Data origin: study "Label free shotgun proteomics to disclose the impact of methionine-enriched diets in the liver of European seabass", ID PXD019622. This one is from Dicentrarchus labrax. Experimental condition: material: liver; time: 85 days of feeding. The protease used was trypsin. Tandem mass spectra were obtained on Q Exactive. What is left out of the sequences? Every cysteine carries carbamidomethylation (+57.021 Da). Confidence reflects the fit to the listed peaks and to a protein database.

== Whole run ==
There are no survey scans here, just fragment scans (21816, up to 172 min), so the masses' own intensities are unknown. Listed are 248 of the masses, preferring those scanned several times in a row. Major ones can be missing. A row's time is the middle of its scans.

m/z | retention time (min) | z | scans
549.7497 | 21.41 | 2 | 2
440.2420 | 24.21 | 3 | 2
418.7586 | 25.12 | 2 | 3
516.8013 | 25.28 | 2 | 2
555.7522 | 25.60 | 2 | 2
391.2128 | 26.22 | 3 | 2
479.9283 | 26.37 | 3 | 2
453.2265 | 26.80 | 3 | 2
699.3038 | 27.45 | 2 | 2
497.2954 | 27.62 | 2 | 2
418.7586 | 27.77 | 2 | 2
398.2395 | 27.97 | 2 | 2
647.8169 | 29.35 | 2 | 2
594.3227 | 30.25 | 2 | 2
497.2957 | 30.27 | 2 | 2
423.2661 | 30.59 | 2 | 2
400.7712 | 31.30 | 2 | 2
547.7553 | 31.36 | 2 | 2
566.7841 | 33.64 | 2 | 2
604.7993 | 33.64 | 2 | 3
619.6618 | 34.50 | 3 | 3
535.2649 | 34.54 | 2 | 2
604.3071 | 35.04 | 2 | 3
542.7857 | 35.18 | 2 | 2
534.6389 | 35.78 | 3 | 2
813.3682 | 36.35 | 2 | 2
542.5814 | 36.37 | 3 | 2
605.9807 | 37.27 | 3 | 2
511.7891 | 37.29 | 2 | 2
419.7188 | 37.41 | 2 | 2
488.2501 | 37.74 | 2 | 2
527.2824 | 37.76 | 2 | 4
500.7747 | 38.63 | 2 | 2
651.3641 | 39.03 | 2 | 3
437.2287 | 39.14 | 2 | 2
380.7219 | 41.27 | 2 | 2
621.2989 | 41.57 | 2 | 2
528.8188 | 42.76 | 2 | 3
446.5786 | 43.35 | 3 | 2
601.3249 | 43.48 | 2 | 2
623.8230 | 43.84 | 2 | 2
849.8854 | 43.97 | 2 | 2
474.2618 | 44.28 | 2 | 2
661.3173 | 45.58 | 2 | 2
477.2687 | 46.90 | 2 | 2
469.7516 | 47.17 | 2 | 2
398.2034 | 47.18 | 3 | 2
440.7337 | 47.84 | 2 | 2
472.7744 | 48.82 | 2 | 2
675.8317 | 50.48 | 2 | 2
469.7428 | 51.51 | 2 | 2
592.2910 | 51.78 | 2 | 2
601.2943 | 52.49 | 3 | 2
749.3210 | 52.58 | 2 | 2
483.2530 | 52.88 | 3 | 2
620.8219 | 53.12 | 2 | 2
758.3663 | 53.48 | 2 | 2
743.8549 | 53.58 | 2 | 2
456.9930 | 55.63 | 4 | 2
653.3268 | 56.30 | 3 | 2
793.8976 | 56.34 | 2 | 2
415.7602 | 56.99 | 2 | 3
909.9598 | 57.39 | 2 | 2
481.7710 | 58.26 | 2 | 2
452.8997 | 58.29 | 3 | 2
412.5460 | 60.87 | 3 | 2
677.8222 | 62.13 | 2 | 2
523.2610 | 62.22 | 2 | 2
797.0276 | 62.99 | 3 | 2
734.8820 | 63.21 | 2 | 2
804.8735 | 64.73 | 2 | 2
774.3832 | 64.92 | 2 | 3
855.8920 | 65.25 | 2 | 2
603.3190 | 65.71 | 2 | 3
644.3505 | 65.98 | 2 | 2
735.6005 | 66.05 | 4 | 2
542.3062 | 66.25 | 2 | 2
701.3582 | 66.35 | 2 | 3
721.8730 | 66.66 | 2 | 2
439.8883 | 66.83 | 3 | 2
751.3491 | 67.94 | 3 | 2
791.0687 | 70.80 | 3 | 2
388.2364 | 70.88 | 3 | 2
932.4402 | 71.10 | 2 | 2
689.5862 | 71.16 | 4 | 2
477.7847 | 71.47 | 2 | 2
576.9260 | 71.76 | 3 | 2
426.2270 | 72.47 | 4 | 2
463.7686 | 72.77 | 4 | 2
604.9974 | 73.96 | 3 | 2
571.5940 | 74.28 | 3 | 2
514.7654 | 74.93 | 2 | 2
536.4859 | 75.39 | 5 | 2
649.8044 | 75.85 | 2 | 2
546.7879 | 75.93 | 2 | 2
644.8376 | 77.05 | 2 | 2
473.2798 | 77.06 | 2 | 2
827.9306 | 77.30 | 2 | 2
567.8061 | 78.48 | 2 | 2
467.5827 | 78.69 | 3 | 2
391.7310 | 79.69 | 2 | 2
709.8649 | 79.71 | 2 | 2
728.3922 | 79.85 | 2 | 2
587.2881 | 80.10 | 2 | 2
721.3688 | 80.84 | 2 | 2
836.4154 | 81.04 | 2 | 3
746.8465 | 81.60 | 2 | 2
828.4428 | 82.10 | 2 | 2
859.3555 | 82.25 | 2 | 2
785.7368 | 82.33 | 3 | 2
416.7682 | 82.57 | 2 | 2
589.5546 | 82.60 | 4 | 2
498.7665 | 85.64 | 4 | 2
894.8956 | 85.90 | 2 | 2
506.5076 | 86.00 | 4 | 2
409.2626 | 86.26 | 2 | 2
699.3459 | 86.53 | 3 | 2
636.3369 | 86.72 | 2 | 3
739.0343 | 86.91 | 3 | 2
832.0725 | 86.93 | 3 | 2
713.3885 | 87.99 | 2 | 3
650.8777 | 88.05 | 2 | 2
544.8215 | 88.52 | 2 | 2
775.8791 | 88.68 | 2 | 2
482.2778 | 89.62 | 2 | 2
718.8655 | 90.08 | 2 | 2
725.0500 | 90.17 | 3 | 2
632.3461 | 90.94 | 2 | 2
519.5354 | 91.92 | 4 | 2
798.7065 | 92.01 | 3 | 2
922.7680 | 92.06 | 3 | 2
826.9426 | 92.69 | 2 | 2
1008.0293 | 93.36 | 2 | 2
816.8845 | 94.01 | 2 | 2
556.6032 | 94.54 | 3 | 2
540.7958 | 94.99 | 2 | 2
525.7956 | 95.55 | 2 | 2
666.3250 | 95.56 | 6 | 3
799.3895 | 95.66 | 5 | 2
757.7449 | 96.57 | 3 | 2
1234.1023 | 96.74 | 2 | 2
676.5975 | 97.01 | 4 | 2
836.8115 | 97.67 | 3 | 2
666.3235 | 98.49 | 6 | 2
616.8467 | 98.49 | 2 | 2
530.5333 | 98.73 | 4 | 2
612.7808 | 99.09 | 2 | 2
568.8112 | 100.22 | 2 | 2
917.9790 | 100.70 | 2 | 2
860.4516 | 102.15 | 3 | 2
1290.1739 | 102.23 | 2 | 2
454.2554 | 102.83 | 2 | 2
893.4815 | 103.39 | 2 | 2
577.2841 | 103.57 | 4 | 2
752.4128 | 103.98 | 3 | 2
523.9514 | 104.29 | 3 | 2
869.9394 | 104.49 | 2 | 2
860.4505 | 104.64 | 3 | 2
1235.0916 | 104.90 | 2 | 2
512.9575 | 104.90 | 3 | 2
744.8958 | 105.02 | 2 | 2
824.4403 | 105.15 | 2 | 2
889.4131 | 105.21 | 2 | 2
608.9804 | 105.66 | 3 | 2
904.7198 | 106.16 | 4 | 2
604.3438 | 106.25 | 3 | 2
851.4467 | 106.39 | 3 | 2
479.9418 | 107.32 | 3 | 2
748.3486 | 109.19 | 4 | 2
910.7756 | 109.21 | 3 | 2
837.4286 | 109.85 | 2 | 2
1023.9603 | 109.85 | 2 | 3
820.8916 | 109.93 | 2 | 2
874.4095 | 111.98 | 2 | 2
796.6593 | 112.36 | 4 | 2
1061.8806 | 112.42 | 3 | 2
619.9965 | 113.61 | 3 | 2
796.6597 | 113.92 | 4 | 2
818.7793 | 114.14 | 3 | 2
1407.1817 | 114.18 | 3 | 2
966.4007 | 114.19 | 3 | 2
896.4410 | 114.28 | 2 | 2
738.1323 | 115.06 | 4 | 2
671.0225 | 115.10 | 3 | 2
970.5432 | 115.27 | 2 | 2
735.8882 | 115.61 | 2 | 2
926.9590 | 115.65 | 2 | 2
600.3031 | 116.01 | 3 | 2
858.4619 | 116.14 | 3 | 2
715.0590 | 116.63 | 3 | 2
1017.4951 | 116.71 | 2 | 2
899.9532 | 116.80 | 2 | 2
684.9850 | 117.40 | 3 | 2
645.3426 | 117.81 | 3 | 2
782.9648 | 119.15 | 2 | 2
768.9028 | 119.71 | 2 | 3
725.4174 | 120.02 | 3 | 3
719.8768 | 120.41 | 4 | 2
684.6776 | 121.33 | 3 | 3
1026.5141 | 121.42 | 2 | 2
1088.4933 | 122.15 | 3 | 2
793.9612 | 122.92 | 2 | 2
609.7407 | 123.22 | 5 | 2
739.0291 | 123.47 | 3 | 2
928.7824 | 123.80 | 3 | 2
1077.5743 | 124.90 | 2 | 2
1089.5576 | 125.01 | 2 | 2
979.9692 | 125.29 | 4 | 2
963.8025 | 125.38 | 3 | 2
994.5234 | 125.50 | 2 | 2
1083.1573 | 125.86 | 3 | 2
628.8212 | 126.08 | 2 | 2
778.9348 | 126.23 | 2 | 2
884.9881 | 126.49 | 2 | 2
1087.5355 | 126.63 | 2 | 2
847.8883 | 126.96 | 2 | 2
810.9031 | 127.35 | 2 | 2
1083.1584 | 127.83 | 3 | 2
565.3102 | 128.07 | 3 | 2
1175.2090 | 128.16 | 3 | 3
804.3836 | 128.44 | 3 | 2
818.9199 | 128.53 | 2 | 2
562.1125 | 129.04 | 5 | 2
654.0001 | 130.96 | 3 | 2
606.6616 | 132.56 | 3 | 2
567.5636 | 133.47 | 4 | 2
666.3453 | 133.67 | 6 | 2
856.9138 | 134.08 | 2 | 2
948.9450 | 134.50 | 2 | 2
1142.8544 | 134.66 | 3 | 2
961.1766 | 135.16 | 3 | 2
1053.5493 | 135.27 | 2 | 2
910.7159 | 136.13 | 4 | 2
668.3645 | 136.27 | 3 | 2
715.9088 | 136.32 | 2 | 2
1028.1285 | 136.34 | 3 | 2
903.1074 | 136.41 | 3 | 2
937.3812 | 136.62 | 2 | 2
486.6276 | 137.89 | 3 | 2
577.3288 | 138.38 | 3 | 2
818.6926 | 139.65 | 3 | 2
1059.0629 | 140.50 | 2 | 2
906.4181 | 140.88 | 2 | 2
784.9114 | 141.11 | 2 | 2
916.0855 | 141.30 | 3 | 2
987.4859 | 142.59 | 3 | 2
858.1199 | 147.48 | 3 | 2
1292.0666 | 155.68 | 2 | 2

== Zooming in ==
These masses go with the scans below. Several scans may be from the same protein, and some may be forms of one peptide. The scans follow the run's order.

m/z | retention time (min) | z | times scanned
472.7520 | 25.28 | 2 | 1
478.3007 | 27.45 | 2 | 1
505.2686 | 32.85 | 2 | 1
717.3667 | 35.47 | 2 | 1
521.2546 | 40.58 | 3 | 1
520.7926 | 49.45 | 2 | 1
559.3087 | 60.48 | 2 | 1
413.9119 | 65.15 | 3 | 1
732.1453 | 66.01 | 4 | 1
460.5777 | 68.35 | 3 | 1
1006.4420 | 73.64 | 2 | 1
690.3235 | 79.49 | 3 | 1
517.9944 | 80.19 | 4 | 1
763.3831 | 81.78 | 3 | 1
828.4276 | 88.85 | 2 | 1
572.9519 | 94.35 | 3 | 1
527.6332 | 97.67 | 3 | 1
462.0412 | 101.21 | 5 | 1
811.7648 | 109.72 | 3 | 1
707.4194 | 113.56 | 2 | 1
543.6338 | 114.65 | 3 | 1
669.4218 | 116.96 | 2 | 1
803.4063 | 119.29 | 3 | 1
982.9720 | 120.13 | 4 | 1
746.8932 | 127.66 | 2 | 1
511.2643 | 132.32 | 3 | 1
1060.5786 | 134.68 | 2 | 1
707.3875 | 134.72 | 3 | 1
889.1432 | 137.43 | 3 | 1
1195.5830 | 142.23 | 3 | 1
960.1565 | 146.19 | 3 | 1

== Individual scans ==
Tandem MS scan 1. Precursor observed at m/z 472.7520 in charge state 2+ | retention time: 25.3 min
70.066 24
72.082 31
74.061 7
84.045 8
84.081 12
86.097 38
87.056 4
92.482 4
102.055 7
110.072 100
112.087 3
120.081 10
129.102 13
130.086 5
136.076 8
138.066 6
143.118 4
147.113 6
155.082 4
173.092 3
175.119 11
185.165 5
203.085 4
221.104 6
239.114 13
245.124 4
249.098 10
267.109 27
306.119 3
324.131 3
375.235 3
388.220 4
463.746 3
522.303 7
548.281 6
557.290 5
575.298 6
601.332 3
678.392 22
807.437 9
Ions assigned: 72.082 is V immonium, 84.045 is E-H2O immonium, 86.097 is L/I immonium, 102.055 is E immonium, 110.072 is H immonium, 112.087 is R-NH3 immonium, 120.081 is F immonium, 175.119 is y1, 239.114 is a2, 245.124 is y2-NH3, 249.098 is b2-H2O, 267.109 is b2, 306.119 is b3-H2O, 324.131 is b3, 375.235 is y3, 463.746 is precursor-H2O^2, 522.303 is y4, 678.392 is y6, 807.437 is y7
Assignment: HEGVFISR (very strong)

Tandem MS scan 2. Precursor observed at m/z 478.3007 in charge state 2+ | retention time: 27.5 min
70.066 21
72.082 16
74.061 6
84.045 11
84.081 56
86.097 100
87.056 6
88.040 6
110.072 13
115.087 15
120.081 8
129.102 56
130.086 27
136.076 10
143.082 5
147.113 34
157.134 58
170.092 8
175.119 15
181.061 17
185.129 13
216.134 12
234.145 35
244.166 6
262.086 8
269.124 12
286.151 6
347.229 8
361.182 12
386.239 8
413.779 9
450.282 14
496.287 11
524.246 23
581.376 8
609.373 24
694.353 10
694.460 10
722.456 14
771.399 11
Ions assigned: 70.066 is P immonium, 84.045 is E-H2O immonium, 84.081 is K-NH3 immonium, 86.097 is L/I immonium, 129.102 is y1-H2O, 130.086 is y1-NH3, 147.113 is y1, 216.134 is y2-H2O, 234.145 is y2, 269.124 is b2-NH3, 286.151 is b2, 347.229 is y3, 413.779 is y7^2, 496.287 is b4, 581.376 is a5, 609.373 is b5, 694.460 is a6, 722.456 is b6
Assignment: ERPILLSK (very strong)

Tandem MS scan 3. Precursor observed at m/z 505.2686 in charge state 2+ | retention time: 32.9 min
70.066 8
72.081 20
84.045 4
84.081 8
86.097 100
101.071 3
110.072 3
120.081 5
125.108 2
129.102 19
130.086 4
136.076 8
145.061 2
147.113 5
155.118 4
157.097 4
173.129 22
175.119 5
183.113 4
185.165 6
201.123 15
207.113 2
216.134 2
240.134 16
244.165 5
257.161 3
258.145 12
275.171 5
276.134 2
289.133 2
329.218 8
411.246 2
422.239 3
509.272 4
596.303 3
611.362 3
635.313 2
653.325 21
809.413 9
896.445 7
Ions assigned: 72.081 is V immonium, 84.045 is Q-NH3 immonium, 84.081 is K-NH3 immonium, 86.097 is L/I immonium, 101.071 is Q immonium, 120.081 is F immonium, 129.102 is y1-H2O, 130.086 is y1-NH3, 145.061 is int SG, 147.113 is y1, 157.097 is int GV, 173.129 is a2, 183.113 is b2-H2O, 201.123 is b2, 240.134 is b3-H2O, 257.161 is y2-H2O, 258.145 is b3, 275.171 is y2, 276.134 is int FQ, 422.239 is y3, 509.272 is y4, 596.303 is y5, 635.313 is y6-H2O, 653.325 is y6, 809.413 is y8, 896.445 is y9
Assignment: LSGVGSSFQK (very strong)

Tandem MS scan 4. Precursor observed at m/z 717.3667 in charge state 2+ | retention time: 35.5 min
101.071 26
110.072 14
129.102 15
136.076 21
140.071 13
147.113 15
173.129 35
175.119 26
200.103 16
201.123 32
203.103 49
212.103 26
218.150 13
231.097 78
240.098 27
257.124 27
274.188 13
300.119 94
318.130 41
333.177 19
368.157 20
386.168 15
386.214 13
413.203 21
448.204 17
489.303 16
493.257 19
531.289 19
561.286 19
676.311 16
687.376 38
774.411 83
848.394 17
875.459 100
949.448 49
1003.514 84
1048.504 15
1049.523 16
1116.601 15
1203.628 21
Ions assigned: 101.071 is Q immonium, 173.129 is int SI-CO, 175.119 is y1, 201.123 is int SI, 203.103 is a2, 231.097 is b2, 274.188 is y2, 300.119 is b3-H2O, 318.130 is b3, 413.203 is b4-H2O, 493.257 is y9-H2O^2, 531.289 is y4, 687.376 is y6, 774.411 is y7, 875.459 is y8, 1003.514 is y9, 1116.601 is y10, 1203.628 is y11
Assignment: TESIQTSGVQEVR (very strong)

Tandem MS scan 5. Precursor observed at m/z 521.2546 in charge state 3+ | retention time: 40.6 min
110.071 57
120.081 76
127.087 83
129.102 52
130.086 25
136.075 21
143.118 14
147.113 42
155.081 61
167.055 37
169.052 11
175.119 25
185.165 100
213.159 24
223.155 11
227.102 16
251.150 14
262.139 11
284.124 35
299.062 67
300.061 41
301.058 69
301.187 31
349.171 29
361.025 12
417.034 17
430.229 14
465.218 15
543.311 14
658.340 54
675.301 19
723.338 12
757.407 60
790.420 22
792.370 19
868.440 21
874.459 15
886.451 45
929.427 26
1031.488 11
Ions assigned: 110.071 is H immonium, 120.081 is F immonium, 129.102 is y1-H2O, 130.086 is y1-NH3, 147.113 is y1, 185.165 is a2, 213.159 is b2, 262.139 is y2, 349.171 is y3, 430.229 is y4-H2O, 465.218 is y8^2, 675.301 is y12^2, 792.370 is y7, 929.427 is y8
Assignment: LVGDFTHDQTVSDK (strong)

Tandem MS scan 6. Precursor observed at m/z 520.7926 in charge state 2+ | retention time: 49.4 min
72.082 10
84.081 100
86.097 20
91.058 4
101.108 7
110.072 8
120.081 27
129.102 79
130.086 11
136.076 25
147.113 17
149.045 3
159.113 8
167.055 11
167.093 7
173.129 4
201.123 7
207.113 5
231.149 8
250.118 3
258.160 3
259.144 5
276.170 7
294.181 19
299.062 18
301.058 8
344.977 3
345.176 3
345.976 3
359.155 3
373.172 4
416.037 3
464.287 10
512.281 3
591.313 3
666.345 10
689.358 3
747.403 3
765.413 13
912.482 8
Ions assigned: 72.082 is V immonium, 84.081 is K-NH3 immonium, 86.097 is L/I immonium, 101.108 is a1, 120.081 is F immonium, 129.102 is y1-H2O, 130.086 is y1-NH3, 147.113 is y1, 258.160 is b2-H2O, 259.144 is b2-NH3, 276.170 is b2, 294.181 is y2, 359.155 is int VSDG, 373.172 is int SDGI, 464.287 is y4, 512.281 is precursor-NH3^2, 666.345 is y6, 747.403 is b7, 765.413 is y7, 912.482 is y8
Assignment: KFVSDGIFK (very strong)

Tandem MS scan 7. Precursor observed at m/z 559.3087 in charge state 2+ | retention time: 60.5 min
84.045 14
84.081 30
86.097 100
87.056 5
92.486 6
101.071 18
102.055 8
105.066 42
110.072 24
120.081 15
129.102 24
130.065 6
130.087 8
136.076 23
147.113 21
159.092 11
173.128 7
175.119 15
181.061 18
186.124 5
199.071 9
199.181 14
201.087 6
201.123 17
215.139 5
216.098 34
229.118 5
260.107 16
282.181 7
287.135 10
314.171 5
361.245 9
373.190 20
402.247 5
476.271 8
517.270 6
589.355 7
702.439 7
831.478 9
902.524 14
Ions assigned: 84.045 is E-H2O immonium, 84.081 is K-NH3 immonium, 86.097 is L/I immonium, 101.071 is Q immonium, 102.055 is E immonium, 129.102 is y1-H2O, 130.087 is y1-NH3, 147.113 is y1, 199.071 is b2-NH3, 216.098 is b2, 287.135 is b3, 314.171 is int AEL, 361.245 is y3, 476.271 is y4, 589.355 is y5, 702.439 is y6, 831.478 is y7, 902.524 is y8
Assignment: SQAELIDTIK (very strong)

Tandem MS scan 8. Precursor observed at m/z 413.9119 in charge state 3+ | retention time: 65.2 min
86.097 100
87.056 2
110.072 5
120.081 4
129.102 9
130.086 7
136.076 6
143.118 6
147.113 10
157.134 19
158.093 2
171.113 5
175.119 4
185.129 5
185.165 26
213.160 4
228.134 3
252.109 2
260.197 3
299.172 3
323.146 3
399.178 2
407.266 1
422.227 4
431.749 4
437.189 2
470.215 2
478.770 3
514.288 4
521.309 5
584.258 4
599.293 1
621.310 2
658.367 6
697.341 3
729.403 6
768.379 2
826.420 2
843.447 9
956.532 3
Ions assigned: 86.097 is L/I immonium, 87.056 is N immonium, 110.072 is H immonium, 120.081 is F immonium, 129.102 is y1-H2O, 130.086 is y1-NH3, 143.118 is int VA-CO, 147.113 is y1, 157.134 is int AL-CO, 171.113 is int VA, 185.129 is int AL, 185.165 is a2, 213.160 is b2, 228.134 is int LN, 252.109 is int HN, 260.197 is y2, 299.172 is int ALN, 323.146 is int NAH, 399.178 is int HNF, 407.266 is y3, 422.227 is y7^2, 437.189 is int NAHN, 470.215 is int AHNF, 478.770 is y8^2, 514.288 is y9^2, 521.309 is y4, 658.367 is y5, 729.403 is y6, 826.420 is y7-NH3, 843.447 is y7, 956.532 is y8
Assignment: IVALNAHNFLK (very strong)

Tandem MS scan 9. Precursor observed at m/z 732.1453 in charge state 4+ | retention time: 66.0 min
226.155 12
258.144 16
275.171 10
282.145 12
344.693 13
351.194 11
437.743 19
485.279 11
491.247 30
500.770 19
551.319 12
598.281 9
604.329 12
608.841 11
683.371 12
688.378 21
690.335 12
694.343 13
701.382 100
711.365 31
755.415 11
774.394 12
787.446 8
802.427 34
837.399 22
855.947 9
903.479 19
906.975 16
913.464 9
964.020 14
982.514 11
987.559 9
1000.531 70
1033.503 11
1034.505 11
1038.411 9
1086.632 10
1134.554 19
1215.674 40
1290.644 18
Ions assigned: 226.155 is b2, 258.144 is y2-NH3, 275.171 is y2, 344.693 is b6^2, 351.194 is y6^2, 437.743 is b8^2, 485.279 is b9-H2O^2, 491.247 is y4, 500.770 is y9^2, 551.319 is b5, 598.281 is int PKEEN, 604.329 is y5, 683.371 is y6-H2O, 688.378 is b6, 701.382 is y6, 711.365 is int PKEENL, 787.446 is b7, 802.427 is y7, 855.947 is y15^2, 903.479 is y8, 906.975 is b16^2, 982.514 is y9-H2O, 987.559 is b9, 1000.531 is y9, 1086.632 is b10, 1215.674 is b11
Assignment: KPLPDHVSIVEPKEENLPTTPISEQK (very strong)

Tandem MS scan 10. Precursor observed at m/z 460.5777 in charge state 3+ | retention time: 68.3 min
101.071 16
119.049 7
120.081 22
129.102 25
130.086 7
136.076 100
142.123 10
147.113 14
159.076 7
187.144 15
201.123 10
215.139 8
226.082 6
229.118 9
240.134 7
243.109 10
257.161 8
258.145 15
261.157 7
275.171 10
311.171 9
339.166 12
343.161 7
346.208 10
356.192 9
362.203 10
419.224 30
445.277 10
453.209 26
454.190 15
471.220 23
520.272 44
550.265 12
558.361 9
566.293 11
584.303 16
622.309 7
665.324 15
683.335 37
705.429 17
Ions assigned: 101.071 is a1, 129.102 is y1-H2O, 130.086 is y1-NH3, 136.076 is Y immonium, 147.113 is y1, 159.076 is int TG, 201.123 is int ID-CO, 226.082 is b2-NH3, 229.118 is int ID, 243.109 is b2, 257.161 is y2-H2O, 258.145 is y2-NH3, 275.171 is y2, 339.166 is b3-NH3, 343.161 is int NID, 356.192 is b3, 362.203 is y3, 419.224 is y4, 453.209 is b4-H2O, 454.190 is b4-NH3, 471.220 is b4, 520.272 is y5, 566.293 is b5-H2O, 584.303 is b5, 665.324 is y6-H2O, 683.335 is y6
Assignment: QNIDILYTGSQK (very strong)

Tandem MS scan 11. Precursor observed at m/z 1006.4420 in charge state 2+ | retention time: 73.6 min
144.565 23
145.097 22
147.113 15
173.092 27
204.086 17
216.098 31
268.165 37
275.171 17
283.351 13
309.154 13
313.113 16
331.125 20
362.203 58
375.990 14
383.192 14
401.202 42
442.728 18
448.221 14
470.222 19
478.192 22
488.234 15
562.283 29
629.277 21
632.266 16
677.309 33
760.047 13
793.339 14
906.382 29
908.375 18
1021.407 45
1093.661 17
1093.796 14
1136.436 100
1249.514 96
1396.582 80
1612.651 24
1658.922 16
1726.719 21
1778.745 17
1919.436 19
Ions assigned: none made
Assignment: no confident match

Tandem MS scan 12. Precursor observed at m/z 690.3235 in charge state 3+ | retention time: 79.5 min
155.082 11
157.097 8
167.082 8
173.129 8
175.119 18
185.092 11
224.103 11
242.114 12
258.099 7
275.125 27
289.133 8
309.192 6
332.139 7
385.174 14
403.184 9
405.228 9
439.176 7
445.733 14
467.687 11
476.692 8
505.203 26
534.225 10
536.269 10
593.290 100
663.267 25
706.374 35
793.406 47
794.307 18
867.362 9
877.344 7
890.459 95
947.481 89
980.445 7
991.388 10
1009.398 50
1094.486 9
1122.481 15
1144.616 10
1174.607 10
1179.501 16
Ions assigned: 155.082 is int GP, 157.097 is int PS-CO, 167.082 is int PS-H2O, 175.119 is y1, 185.092 is int PS, 224.103 is int GPS-H2O, 242.114 is int GPS, 275.125 is b2, 289.133 is y2-NH3, 332.139 is b5^2, 385.174 is b3-H2O, 403.184 is b3, 405.228 is y3, 439.176 is b7-H2O^2, 445.733 is y8^2, 467.687 is b8-H2O^2, 476.692 is b8^2, 505.203 is b9^2, 534.225 is b4, 536.269 is y4, 593.290 is y5, 663.267 is b5, 706.374 is y6, 793.406 is y7, 794.307 is b6, 877.344 is b7-H2O, 890.459 is y8, 947.481 is y9, 991.388 is b9-H2O, 1009.398 is b9, 1094.486 is a10, 1122.481 is b10, 1174.607 is y12, 1179.501 is b11
Assignment: HHQMEMTGGLGPSIGMVMR (very strong)

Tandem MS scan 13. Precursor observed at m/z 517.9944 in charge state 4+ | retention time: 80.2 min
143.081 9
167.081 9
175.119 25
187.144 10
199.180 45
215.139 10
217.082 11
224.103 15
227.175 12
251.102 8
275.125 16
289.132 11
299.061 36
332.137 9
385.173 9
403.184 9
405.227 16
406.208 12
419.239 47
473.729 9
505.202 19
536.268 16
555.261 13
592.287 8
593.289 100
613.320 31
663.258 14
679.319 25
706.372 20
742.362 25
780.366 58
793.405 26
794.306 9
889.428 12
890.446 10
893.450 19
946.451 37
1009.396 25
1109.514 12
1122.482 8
The same neutral mass as scan 12, at another charge. The peaks in common include scan 12's b9^2, b10, y1, y3, y4, y5, y6 and y7.
Ions assigned: 175.119 is y1, 275.125 is b2, 289.132 is y2-NH3, 332.137 is b5^2, 385.173 is b3-H2O, 403.184 is b3, 405.227 is y3, 505.202 is b9^2, 536.268 is y4, 593.289 is y5, 706.372 is y6, 793.405 is y7, 794.306 is b6, 1009.396 is b9, 1122.482 is b10
Assignment: HHQMEMTGGLGPSIGMVMR (very strong)

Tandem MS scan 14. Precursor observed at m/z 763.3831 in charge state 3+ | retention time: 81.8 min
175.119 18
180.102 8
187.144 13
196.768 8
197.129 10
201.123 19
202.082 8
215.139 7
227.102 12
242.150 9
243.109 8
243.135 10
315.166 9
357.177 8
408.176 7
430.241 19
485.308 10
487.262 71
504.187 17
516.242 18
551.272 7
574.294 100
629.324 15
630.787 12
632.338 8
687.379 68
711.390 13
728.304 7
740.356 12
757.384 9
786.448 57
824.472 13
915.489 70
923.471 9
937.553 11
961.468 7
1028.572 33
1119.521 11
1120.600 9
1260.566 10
Ions assigned: 175.119 is y1, 201.123 is b2, 202.082 is int SN, 215.139 is int LE-CO, 242.150 is int LQ, 243.109 is int NQ, 243.135 is int LE, 315.166 is b3, 430.241 is y4, 487.262 is y5, 504.187 is int QTCN, 516.242 is b5, 574.294 is y6, 629.324 is b6, 687.379 is y7, 740.356 is b7-NH3, 757.384 is b7, 786.448 is y8, 915.489 is y9, 1028.572 is y10, 1260.566 is b11
Assignment: ISNSNLQTCNQLEVLSGPASR (very strong)

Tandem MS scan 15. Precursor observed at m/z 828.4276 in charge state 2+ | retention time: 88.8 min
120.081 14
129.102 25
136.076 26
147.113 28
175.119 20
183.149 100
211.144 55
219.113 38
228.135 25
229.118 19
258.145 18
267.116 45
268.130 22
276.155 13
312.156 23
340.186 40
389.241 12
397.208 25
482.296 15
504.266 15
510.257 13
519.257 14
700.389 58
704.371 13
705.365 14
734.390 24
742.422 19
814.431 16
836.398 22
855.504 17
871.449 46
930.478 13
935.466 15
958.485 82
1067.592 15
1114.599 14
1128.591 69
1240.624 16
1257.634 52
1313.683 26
Ions assigned: 129.102 is y1-H2O, 147.113 is y1, 183.149 is int PI-CO, 211.144 is int PI, 229.118 is int DL, 258.145 is a3, 268.130 is b3-H2O, 276.155 is y2, 312.156 is int PVD, 340.186 is int PIE, 389.241 is y3, 397.208 is int PIEG, 504.266 is y4, 510.257 is b5-H2O, 700.389 is y6, 734.390 is y14^2, 814.431 is y7, 871.449 is y8, 958.485 is y9, 1128.591 is y11, 1257.634 is y12
Assignment: TSPIEGLSGNPVDLEK (very strong)

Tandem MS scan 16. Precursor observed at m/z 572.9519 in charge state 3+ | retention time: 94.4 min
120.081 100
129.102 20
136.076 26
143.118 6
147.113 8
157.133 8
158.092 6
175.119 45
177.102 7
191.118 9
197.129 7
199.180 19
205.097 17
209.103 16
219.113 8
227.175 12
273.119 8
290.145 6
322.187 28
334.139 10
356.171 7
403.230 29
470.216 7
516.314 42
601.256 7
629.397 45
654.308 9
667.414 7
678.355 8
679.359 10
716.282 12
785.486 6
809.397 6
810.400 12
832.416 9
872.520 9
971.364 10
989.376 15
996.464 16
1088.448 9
Ions assigned: 120.081 is F immonium, 158.092 is y1-NH3, 175.119 is y1, 199.180 is int LL-CO, 209.103 is b2, 227.175 is int LL, 273.119 is y2-NH3, 290.145 is y2, 356.171 is b3, 403.230 is y3, 470.216 is b4, 516.314 is y4, 601.256 is b5, 629.397 is y5, 716.282 is b6, 785.486 is y7, 872.520 is y8, 971.364 is b9-H2O, 989.376 is b9, 1088.448 is b10
Assignment: AHFNMDESGVLLLDR (very strong)

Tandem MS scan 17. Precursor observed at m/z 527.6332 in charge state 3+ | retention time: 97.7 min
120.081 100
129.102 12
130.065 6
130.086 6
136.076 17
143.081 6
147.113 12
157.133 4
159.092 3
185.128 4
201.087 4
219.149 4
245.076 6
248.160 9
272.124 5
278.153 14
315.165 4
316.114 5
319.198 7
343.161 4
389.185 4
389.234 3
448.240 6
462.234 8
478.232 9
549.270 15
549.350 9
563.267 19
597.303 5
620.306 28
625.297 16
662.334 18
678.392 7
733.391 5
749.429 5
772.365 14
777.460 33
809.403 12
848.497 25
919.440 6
Ions assigned: 129.102 is y1-H2O, 130.086 is y1-NH3, 147.113 is y1, 272.124 is int AAE, 278.153 is y2, 343.161 is int AAAE, 389.185 is y3-H2O, 389.234 is b7^2, 478.232 is y4, 549.270 is y5, 549.350 is b5, 620.306 is y6, 678.392 is int PRPVLD, 733.391 is y7, 777.460 is b7, 848.497 is b8
Assignment: VPRPVLDALAAAEMK (very strong)

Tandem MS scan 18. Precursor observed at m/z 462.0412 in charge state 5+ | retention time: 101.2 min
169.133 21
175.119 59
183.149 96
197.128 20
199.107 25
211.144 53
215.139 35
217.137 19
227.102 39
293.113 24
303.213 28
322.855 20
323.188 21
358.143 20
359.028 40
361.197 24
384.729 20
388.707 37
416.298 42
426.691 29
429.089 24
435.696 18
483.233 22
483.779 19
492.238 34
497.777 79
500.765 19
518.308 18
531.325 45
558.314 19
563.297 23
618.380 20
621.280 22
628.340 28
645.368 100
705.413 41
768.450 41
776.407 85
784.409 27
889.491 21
Ions assigned: 175.119 is y1, 183.149 is a2, 199.107 is int PE-CO, 211.144 is b2, 227.102 is int PE, 293.113 is int YE, 303.213 is y2, 323.188 is y5^2, 358.143 is int PEM, 384.729 is b7^2, 388.707 is y6^2, 416.298 is y3, 497.777 is b9^2, 500.765 is y8-H2O^2, 518.308 is b5, 531.325 is y4, 563.297 is b10^2, 628.340 is y5-NH3, 645.368 is y5, 768.450 is b7, 776.407 is y6, 889.491 is y7
Assignment: PIIGHLHPEMYEIMNDIKR (very strong)

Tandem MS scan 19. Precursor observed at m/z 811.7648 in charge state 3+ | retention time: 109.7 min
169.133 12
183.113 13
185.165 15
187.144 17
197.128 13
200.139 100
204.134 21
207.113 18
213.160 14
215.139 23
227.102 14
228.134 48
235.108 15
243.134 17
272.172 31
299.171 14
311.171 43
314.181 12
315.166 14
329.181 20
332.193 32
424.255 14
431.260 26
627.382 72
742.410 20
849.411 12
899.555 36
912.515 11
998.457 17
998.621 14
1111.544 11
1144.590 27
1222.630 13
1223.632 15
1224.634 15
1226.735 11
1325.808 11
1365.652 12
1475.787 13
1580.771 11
Ions assigned: 169.133 is int PV-CO, 187.144 is int IT-CO, 197.128 is int PV, 200.139 is a2, 204.134 is y2, 215.139 is int IT, 228.134 is b2, 243.134 is int LE, 311.171 is b3-H2O, 314.181 is y3-H2O, 315.166 is y3-NH3, 329.181 is b3, 332.193 is y3, 424.255 is b4-H2O, 431.260 is y4, 627.382 is y6, 742.410 is y7, 912.515 is y9, 1475.787 is y14
Assignment: NITLSLMANPSHLEAVDPVVQGK (strong)
Likely interfering peptide: QAVVEVVPSASALIIK, 2+, precursor 812.49. Ions: 299.171 is b3, 899.555 is y9, 998.621 is y10, 1226.735 is y12, 1325.808 is y13

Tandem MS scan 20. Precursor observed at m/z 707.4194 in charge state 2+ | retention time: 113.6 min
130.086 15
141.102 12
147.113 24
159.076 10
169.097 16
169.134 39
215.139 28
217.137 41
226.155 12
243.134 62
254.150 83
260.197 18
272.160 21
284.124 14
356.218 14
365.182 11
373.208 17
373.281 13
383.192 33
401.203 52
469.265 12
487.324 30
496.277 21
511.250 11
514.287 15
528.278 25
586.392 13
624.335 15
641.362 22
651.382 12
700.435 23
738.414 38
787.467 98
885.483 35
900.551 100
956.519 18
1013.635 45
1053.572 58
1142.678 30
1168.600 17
Ions assigned: 130.086 is y1-NH3, 147.113 is y1, 159.076 is b2, 215.139 is int TI, 243.134 is int IE, 254.150 is b3-H2O, 260.197 is y2, 272.160 is b3, 356.218 is int IEI, 373.208 is a4, 373.281 is y3, 383.192 is b4-H2O, 401.203 is b4, 487.324 is y4, 496.277 is b5-H2O, 514.287 is b5, 586.392 is y5, 700.435 is y6, 787.467 is y7, 900.551 is y8, 1013.635 is y9, 1142.678 is y10
Assignment: GTIEILSNVNLIK (very strong)
Likely interfering peptide: IMDPAFSSLYLR, 2+, precursor 706.87. Ions: 651.382 is y5, 738.414 is y6, 885.483 is y7, 956.519 is y8, 1053.572 is y9, 1168.600 is y10

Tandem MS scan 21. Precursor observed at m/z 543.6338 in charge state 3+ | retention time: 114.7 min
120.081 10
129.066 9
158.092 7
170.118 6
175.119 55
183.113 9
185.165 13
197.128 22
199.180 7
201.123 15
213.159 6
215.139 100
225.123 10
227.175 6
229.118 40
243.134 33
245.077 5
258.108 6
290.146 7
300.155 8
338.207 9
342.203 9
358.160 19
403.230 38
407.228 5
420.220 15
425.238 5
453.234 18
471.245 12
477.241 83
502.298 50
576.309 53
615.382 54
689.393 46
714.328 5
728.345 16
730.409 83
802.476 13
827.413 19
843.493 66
Ions assigned: 158.092 is y1-NH3, 175.119 is y1, 185.165 is int VI-CO, 199.180 is int IL-CO, 201.123 is a2, 213.159 is int VI, 215.139 is int EI-CO, 225.123 is int EI-H2O, 227.175 is int IL, 229.118 is b2, 243.134 is int EI, 245.077 is int DE, 258.108 is int EQ, 358.160 is b3, 420.220 is y4, 453.234 is b4-H2O, 471.245 is b4, 477.241 is y5, 576.309 is y6, 689.393 is y7, 728.345 is b6, 802.476 is y8, 827.413 is b7
Assignment: LDEIEQVILVGGSTR (very strong)

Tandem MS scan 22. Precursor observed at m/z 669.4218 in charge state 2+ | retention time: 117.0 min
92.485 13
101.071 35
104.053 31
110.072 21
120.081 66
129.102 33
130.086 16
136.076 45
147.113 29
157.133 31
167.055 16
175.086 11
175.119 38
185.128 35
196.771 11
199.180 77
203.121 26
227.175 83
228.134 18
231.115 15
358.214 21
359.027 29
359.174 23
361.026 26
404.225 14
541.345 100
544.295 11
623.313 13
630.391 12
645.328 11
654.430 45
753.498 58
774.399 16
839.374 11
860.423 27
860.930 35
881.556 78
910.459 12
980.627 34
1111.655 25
Ions assigned: 101.071 is Q immonium, 104.053 is M immonium, 175.119 is y1, 199.180 is a2, 203.121 is int MV-CO, 227.175 is b2, 228.134 is int VQ, 231.115 is int MV, 358.214 is b3, 359.174 is int MVQ, 541.345 is y5, 654.430 is y6, 753.498 is y7, 881.556 is y8, 980.627 is y9, 1111.655 is y10
Assignment: LIMVQVIPVVAR (very strong)

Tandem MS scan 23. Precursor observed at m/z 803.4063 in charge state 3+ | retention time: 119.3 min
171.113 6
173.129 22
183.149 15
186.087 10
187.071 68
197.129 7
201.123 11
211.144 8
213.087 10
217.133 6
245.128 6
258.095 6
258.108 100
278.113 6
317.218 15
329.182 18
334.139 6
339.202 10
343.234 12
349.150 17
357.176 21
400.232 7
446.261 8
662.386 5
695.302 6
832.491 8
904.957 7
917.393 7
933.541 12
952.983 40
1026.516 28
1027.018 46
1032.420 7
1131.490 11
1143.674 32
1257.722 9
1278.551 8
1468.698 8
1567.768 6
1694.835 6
Ions assigned: 171.113 is int AV, 183.149 is int PI-CO, 187.071 is b2, 211.144 is int PI, 217.133 is int FP-CO, 245.128 is int FP, 258.108 is b3, 317.218 is y3, 329.182 is a4, 339.202 is int PIQ, 357.176 is b4, 446.261 is y4, 952.983 is y16^2, 1026.516 is y17^2, 1027.018 is y17^2 iso1, 1694.835 is y14
Assignment: DAAVFPIQVEFTRETEEEGIK (strong)

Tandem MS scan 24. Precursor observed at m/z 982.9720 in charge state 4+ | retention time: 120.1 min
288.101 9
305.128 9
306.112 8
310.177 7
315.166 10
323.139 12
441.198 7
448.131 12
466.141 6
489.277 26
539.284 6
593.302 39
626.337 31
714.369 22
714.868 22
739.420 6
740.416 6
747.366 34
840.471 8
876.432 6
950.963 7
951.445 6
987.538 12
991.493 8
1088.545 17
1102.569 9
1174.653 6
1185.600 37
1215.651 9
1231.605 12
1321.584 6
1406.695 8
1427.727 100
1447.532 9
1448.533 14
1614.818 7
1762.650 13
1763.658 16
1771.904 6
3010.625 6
Ions assigned: 288.101 is b3-H2O, 306.112 is b3, 315.166 is int GGLS, 441.198 is int PVED, 448.131 is b4-H2O, 466.141 is b4, 489.277 is y5, 626.337 is y6, 714.369 is y13^2, 714.868 is y13^2 iso1, 739.420 is y7, 840.471 is y8, 987.538 is y9, 1102.569 is y10, 1231.605 is y11, 1427.727 is y13, 1771.904 is y17
Assignment: SMSCPSTGLTEENLNHIGQVASSVPVEDFTIHGGLSR as its M+2 isotope (moderate); SMSCPSTGLTEENLN[Deamidated]HIGQVASSVPVEDFTIHGGLSR as its M+1 isotope (very weak); SMSCPSTGLTEEN[Deamidated]LNHIGQVASSVPVEDFTIHGGLSR as its M+1 isotope (very weak)

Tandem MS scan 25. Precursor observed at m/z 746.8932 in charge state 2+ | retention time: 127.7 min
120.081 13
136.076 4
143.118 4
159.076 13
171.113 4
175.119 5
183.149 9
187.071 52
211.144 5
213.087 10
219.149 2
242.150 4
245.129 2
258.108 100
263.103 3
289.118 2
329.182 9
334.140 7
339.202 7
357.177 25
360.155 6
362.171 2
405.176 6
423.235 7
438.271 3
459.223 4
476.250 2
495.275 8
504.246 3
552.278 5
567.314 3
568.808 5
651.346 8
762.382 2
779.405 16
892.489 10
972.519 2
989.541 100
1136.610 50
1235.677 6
Relative to scan 23, the neutral mass is about 915.43 Da lighter. Shared peaks include scan 23's b2, b3 and b4. Shifted by that mass, divided by the ion's charge: that scan's y14 to 779.405 (y6 here), y16^2 to 495.275 (y8^2 here), y17^2 to 568.808 (y9^2 here).
Ions assigned: 120.081 is F immonium, 143.118 is int AV-CO, 159.076 is a2, 171.113 is int AV, 175.119 is y1, 183.149 is int PI-CO, 187.071 is b2, 211.144 is int PI, 242.150 is int IQ, 245.129 is int FP, 258.108 is b3, 329.182 is a4, 339.202 is int PIQ, 357.177 is b4, 423.235 is y3, 438.271 is int PIQV, 476.250 is a5, 495.275 is y8^2, 504.246 is b5, 552.278 is y4, 567.314 is int PIQVE, 568.808 is y9^2, 651.346 is y5, 762.382 is y6-NH3, 779.405 is y6, 892.489 is y7, 972.519 is y8-NH3, 989.541 is y8, 1136.610 is y9, 1235.677 is y10
Assignment: DAAVFPIQVEFTR (very strong)

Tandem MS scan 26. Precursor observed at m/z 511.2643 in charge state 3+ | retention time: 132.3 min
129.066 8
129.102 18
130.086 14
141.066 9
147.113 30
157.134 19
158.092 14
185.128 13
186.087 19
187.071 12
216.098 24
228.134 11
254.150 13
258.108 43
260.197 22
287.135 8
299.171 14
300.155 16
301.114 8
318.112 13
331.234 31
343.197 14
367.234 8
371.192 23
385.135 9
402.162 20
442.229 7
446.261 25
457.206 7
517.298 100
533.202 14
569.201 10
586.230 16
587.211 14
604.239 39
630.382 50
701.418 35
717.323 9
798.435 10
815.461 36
Ions assigned: 129.102 is y1-H2O, 130.086 is y1-NH3, 147.113 is y1, 157.134 is int AL-CO, 158.092 is int NA-CO, 185.128 is int AL, 186.087 is int NA, 187.071 is int AD, 216.098 is b2, 228.134 is int LN, 258.108 is int ADA, 260.197 is y2, 287.135 is b3, 299.171 is int ALN, 300.155 is int LAD, 301.114 is int NAD, 318.112 is int ADM, 331.234 is y3, 371.192 is int ALAD, 385.135 is b4-NH3, 402.162 is b4, 446.261 is y4, 517.298 is y5, 533.202 is b5, 586.230 is b6-H2O, 587.211 is b6-NH3, 604.239 is b6, 630.382 is y6, 701.418 is y7, 717.323 is b7, 798.435 is y8-NH3, 815.461 is y8
Assignment: TNADMALNALADALK (very strong)

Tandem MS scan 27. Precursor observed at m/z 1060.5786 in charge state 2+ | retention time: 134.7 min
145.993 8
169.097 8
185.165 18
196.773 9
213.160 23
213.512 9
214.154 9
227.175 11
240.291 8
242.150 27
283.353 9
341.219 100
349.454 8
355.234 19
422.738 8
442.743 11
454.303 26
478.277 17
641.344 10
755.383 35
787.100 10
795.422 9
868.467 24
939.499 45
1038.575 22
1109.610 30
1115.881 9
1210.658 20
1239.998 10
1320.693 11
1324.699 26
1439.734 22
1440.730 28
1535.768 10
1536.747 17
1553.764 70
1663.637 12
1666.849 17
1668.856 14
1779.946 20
Ions assigned: 185.165 is a2, 213.160 is b2, 214.154 is int LQ-CO, 227.175 is int LI, 242.150 is int LQ, 341.219 is b3, 355.234 is int LQL, 454.303 is b4, 478.277 is y4, 641.344 is y5, 755.383 is y6, 868.467 is y7, 939.499 is y8, 1038.575 is y9, 1109.610 is y10, 1210.658 is y11, 1324.699 is y12, 1439.734 is y13, 1440.730 is y13 iso1, 1535.768 is y14-H2O, 1536.747 is y14-NH3, 1553.764 is y14, 1666.849 is y15, 1779.946 is y16
Assignment: VLQLINDNTAVALNYGVFR (very strong)

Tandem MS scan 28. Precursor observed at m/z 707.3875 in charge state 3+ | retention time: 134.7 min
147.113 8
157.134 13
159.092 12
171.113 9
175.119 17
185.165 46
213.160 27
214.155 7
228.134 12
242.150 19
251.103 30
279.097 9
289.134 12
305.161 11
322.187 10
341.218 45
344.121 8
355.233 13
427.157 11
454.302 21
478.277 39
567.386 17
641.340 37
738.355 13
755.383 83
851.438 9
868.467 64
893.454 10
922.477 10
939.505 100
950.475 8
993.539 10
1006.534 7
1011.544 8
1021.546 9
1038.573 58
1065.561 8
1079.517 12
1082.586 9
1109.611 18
Same neutral mass as scan 27, in a different charge state and at about the same time. Shared peaks include scan 27's b4, y4, y5, y6, y7, y8, y9 and y10.
Ions assigned: 171.113 is int AV, 175.119 is y1, 185.165 is a2, 213.160 is b2, 214.155 is int LQ-CO, 228.134 is int IN, 242.150 is int LQ, 305.161 is y2-NH3, 322.187 is y2, 341.218 is b3, 344.121 is int NDN, 355.233 is int LQL, 454.302 is b4, 478.277 is y4, 567.386 is b5, 641.340 is y5, 738.355 is y6-NH3, 755.383 is y6, 851.438 is y7-NH3, 868.467 is y7, 922.477 is y8-NH3, 939.505 is y8, 993.539 is b9-H2O, 1011.544 is b9, 1021.546 is y9-NH3, 1038.573 is y9, 1065.561 is b10-NH3, 1082.586 is b10, 1109.611 is y10
Assignment: VLQLINDNTAVALNYGVFR (very strong)

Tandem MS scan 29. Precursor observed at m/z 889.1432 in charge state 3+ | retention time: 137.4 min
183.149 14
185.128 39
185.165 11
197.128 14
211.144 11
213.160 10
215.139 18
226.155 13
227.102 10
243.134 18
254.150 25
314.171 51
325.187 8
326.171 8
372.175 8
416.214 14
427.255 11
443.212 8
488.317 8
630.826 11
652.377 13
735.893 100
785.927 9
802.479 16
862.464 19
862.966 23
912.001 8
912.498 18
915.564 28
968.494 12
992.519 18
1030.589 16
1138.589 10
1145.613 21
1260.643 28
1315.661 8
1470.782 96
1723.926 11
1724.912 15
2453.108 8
Ions assigned: 183.149 is int PI-CO, 185.128 is b2, 185.165 is int VI-CO, 197.128 is int PV, 211.144 is int PI, 213.160 is int VI, 215.139 is int IT, 243.134 is int LE, 254.150 is int VGP, 314.171 is b3, 326.171 is int PID, 372.175 is int ELE, 427.255 is b4, 488.317 is y4, 630.826 is y11^2, 735.893 is y13^2, 802.479 is y7, 862.464 is y16^2, 862.966 is y16^2 iso1, 912.001 is y17^2, 915.564 is y8, 1030.589 is y9, 1145.613 is y10, 1260.643 is y11, 1470.782 is y13, 1723.926 is y16
Assignment: ALELEWTVGPVPIDDDLGKEVITR (very strong)

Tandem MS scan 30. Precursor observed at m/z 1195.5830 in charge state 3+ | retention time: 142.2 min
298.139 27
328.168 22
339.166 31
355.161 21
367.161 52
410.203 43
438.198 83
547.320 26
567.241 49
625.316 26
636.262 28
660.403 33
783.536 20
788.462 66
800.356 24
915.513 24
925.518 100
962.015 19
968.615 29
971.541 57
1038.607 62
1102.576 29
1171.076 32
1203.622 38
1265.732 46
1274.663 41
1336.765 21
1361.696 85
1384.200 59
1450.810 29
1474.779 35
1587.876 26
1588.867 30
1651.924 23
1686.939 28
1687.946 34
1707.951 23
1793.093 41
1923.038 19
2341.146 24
Ions assigned: 298.139 is int PAE, 328.168 is int PVM, 355.161 is int GPAE, 367.161 is b4-NH3, 438.198 is b5-NH3, 547.320 is y5, 567.241 is b6-NH3, 660.403 is y6, 788.462 is y7, 800.356 is b8-H2O, 925.518 is y8, 962.015 is y18^2, 1038.607 is y9, 1171.076 is y22^2, 1265.732 is y11, 1336.765 is y12, 1384.200 is y26^2, 1450.810 is y13, 1707.951 is y16, 1923.038 is y18, 2341.146 is y22
Assignment: QTGPAESFPVMVGDMDNTGSLNAQVIHQLTTAVR (strong)
Likely interfering peptide: LSSSTQVVLLSATMPADVLEVTK, 2+, precursor 1195.15. Ions: 915.513 is b9, 971.541 is y9, 1102.576 is y10, 1203.622 is y11, 1274.663 is y12, 1361.696 is y13, 1474.779 is y14, 1686.939 is y16

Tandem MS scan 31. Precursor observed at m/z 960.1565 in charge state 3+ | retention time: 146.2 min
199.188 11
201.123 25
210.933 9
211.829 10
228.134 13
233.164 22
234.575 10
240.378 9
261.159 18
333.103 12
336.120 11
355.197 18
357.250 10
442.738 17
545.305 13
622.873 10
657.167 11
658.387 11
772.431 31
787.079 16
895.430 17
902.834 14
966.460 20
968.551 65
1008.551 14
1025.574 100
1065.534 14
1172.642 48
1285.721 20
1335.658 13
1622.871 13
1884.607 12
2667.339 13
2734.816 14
Ions assigned: 228.134 is int NL, 233.164 is a2, 261.159 is b2, 336.120 is int YGD, 545.305 is y4, 658.387 is y5, 772.431 is y6, 968.551 is y8, 1008.551 is y9-NH3, 1025.574 is y9, 1172.642 is y10, 1285.721 is y11
Assignment: LFYGDLGPMVNQEELFGPVNLEQLR (strong)

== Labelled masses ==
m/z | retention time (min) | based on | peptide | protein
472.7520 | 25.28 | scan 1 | HEGVFISR | rRNA 2'-O-methyltransferase fibrillarin (A0A8P4K576)
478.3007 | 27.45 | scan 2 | ERPILLSK | hyou1
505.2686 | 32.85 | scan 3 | LSGVGSSFQK | hyou1
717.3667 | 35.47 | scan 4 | TESIQTSGVQEVR | Alpha-mannosidase (A0A8C4GJ94)
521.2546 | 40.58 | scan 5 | LVGDFTHDQTVSDK | nup205
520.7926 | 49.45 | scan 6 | KFVSDGIFK | rps3
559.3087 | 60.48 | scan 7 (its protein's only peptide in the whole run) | SQAELIDTIK | Uncharacterized protein (A0A8C4DJU5) (rests on one peptide)
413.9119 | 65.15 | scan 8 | IVALNAHNFLK | rRNA 2'-O-methyltransferase fibrillarin (A0A8P4K576)
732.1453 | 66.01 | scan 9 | KPLPDHVSIVEPKEENLPTTPISEQK | rps3
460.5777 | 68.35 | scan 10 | QNIDILYTGSQK | Alanine--glyoxylate aminotransferase (A0A8C4EA06)
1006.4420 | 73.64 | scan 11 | no label | -
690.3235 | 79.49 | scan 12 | HHQMEMTGGLGPSIGMVMR | Alanine--glyoxylate aminotransferase (A0A8C4EA06)
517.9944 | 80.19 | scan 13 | HHQMEMTGGLGPSIGMVMR | Alanine--glyoxylate aminotransferase (A0A8C4EA06)
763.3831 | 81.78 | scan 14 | ISNSNLQTCNQLEVLSGPASR | Alpha-mannosidase (A0A8C4GJ94)
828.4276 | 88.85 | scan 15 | TSPIEGLSGNPVDLEK | Calcium-transporting ATPase (A0A8C4IHK8)
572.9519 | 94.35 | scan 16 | AHFNMDESGVLLLDR | hyou1
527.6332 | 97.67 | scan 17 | VPRPVLDALAAAEMK | hyou1
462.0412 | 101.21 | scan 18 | PIIGHLHPEMYEIMNDIKR | Alanine--glyoxylate aminotransferase (A0A8C4EA06)
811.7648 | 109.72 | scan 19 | NITLSLMANPSHLEAVDPVVQGK | ogdha
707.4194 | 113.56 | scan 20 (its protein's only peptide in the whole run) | GTIEILSNVNLIK | Large ribosomal subunit protein uL10 (A0A8C4DG14) (rests on one peptide)
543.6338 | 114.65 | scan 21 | LDEIEQVILVGGSTR | hyou1
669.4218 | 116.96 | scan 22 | LIMVQVIPVVAR | irf6
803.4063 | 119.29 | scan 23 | DAAVFPIQVEFTRETEEEGIK | hyou1
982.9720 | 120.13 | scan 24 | SMSCPSTGLTEENLNHIGQVASSVPVEDFTIHGGLSR as its M+2 isotope (uncertain) | ogdha
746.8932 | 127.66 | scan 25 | DAAVFPIQVEFTR | hyou1
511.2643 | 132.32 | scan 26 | TNADMALNALADALK | Alanine--glyoxylate aminotransferase (A0A8C4EA06)
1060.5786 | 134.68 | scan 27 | VLQLINDNTAVALNYGVFR | hyou1
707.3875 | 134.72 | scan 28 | VLQLINDNTAVALNYGVFR | hyou1
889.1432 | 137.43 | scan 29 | ALELEWTVGPVPIDDDLGKEVITR | Alpha-mannosidase (A0A8C4GJ94)
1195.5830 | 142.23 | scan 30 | QTGPAESFPVMVGDMDNTGSLNAQVIHQLTTAVR | tomm40
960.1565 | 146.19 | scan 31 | LFYGDLGPMVNQEELFGPVNLEQLR | irf6

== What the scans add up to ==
- Scans 1 and 8: 2 peptides of rRNA 2'-O-methyltransferase fibrillarin (A0A8P4K576). These scans cover residues 90-97 and 242-252 of its 353 residues.
- Scans 2, 3, 16, 17, 21, 23, 25, 27 and 28: 8 peptides of Hypoxia up-regulated protein 1 (hyou1, A0A8C4DSY5). These scans cover residues 192-210, 350-379, 430-450, 511-520, 531-545 and 864-871 of its 986 residues.
- Scans 4, 14 and 29: 3 peptides of Alpha-mannosidase (A0A8C4GJ94). These scans cover residues 396-416, 670-682 and 701-724 of its 997 residues.
- Scans 6 and 9: 2 peptides of DNA-(apurinic or apyrimidinic site) lyase (rps3, A0A8P4KTQ9). These scans cover residues 10-18 and 202-227 of its 245 residues.
- Scans 10, 12, 13, 18 and 26: 4 peptides of Alanine--glyoxylate aminotransferase (A0A8C4EA06). These scans cover residues 81-99, 235-246, 380-398 and 409-423 of its 430 residues.
- Scans 19 and 24: 2 peptides of 2-oxoglutarate dehydrogenase complex component E1 (ogdha, A0A8C4HLG5). These scans cover residues 401-423 and 637-673 of its 1058 residues.
- Scans 22 and 31: 2 peptides of Interferon regulatory factor 6 (irf6, A0A8C4HYE2). These scans cover residues 274-298 and 412-423 of its 492 residues.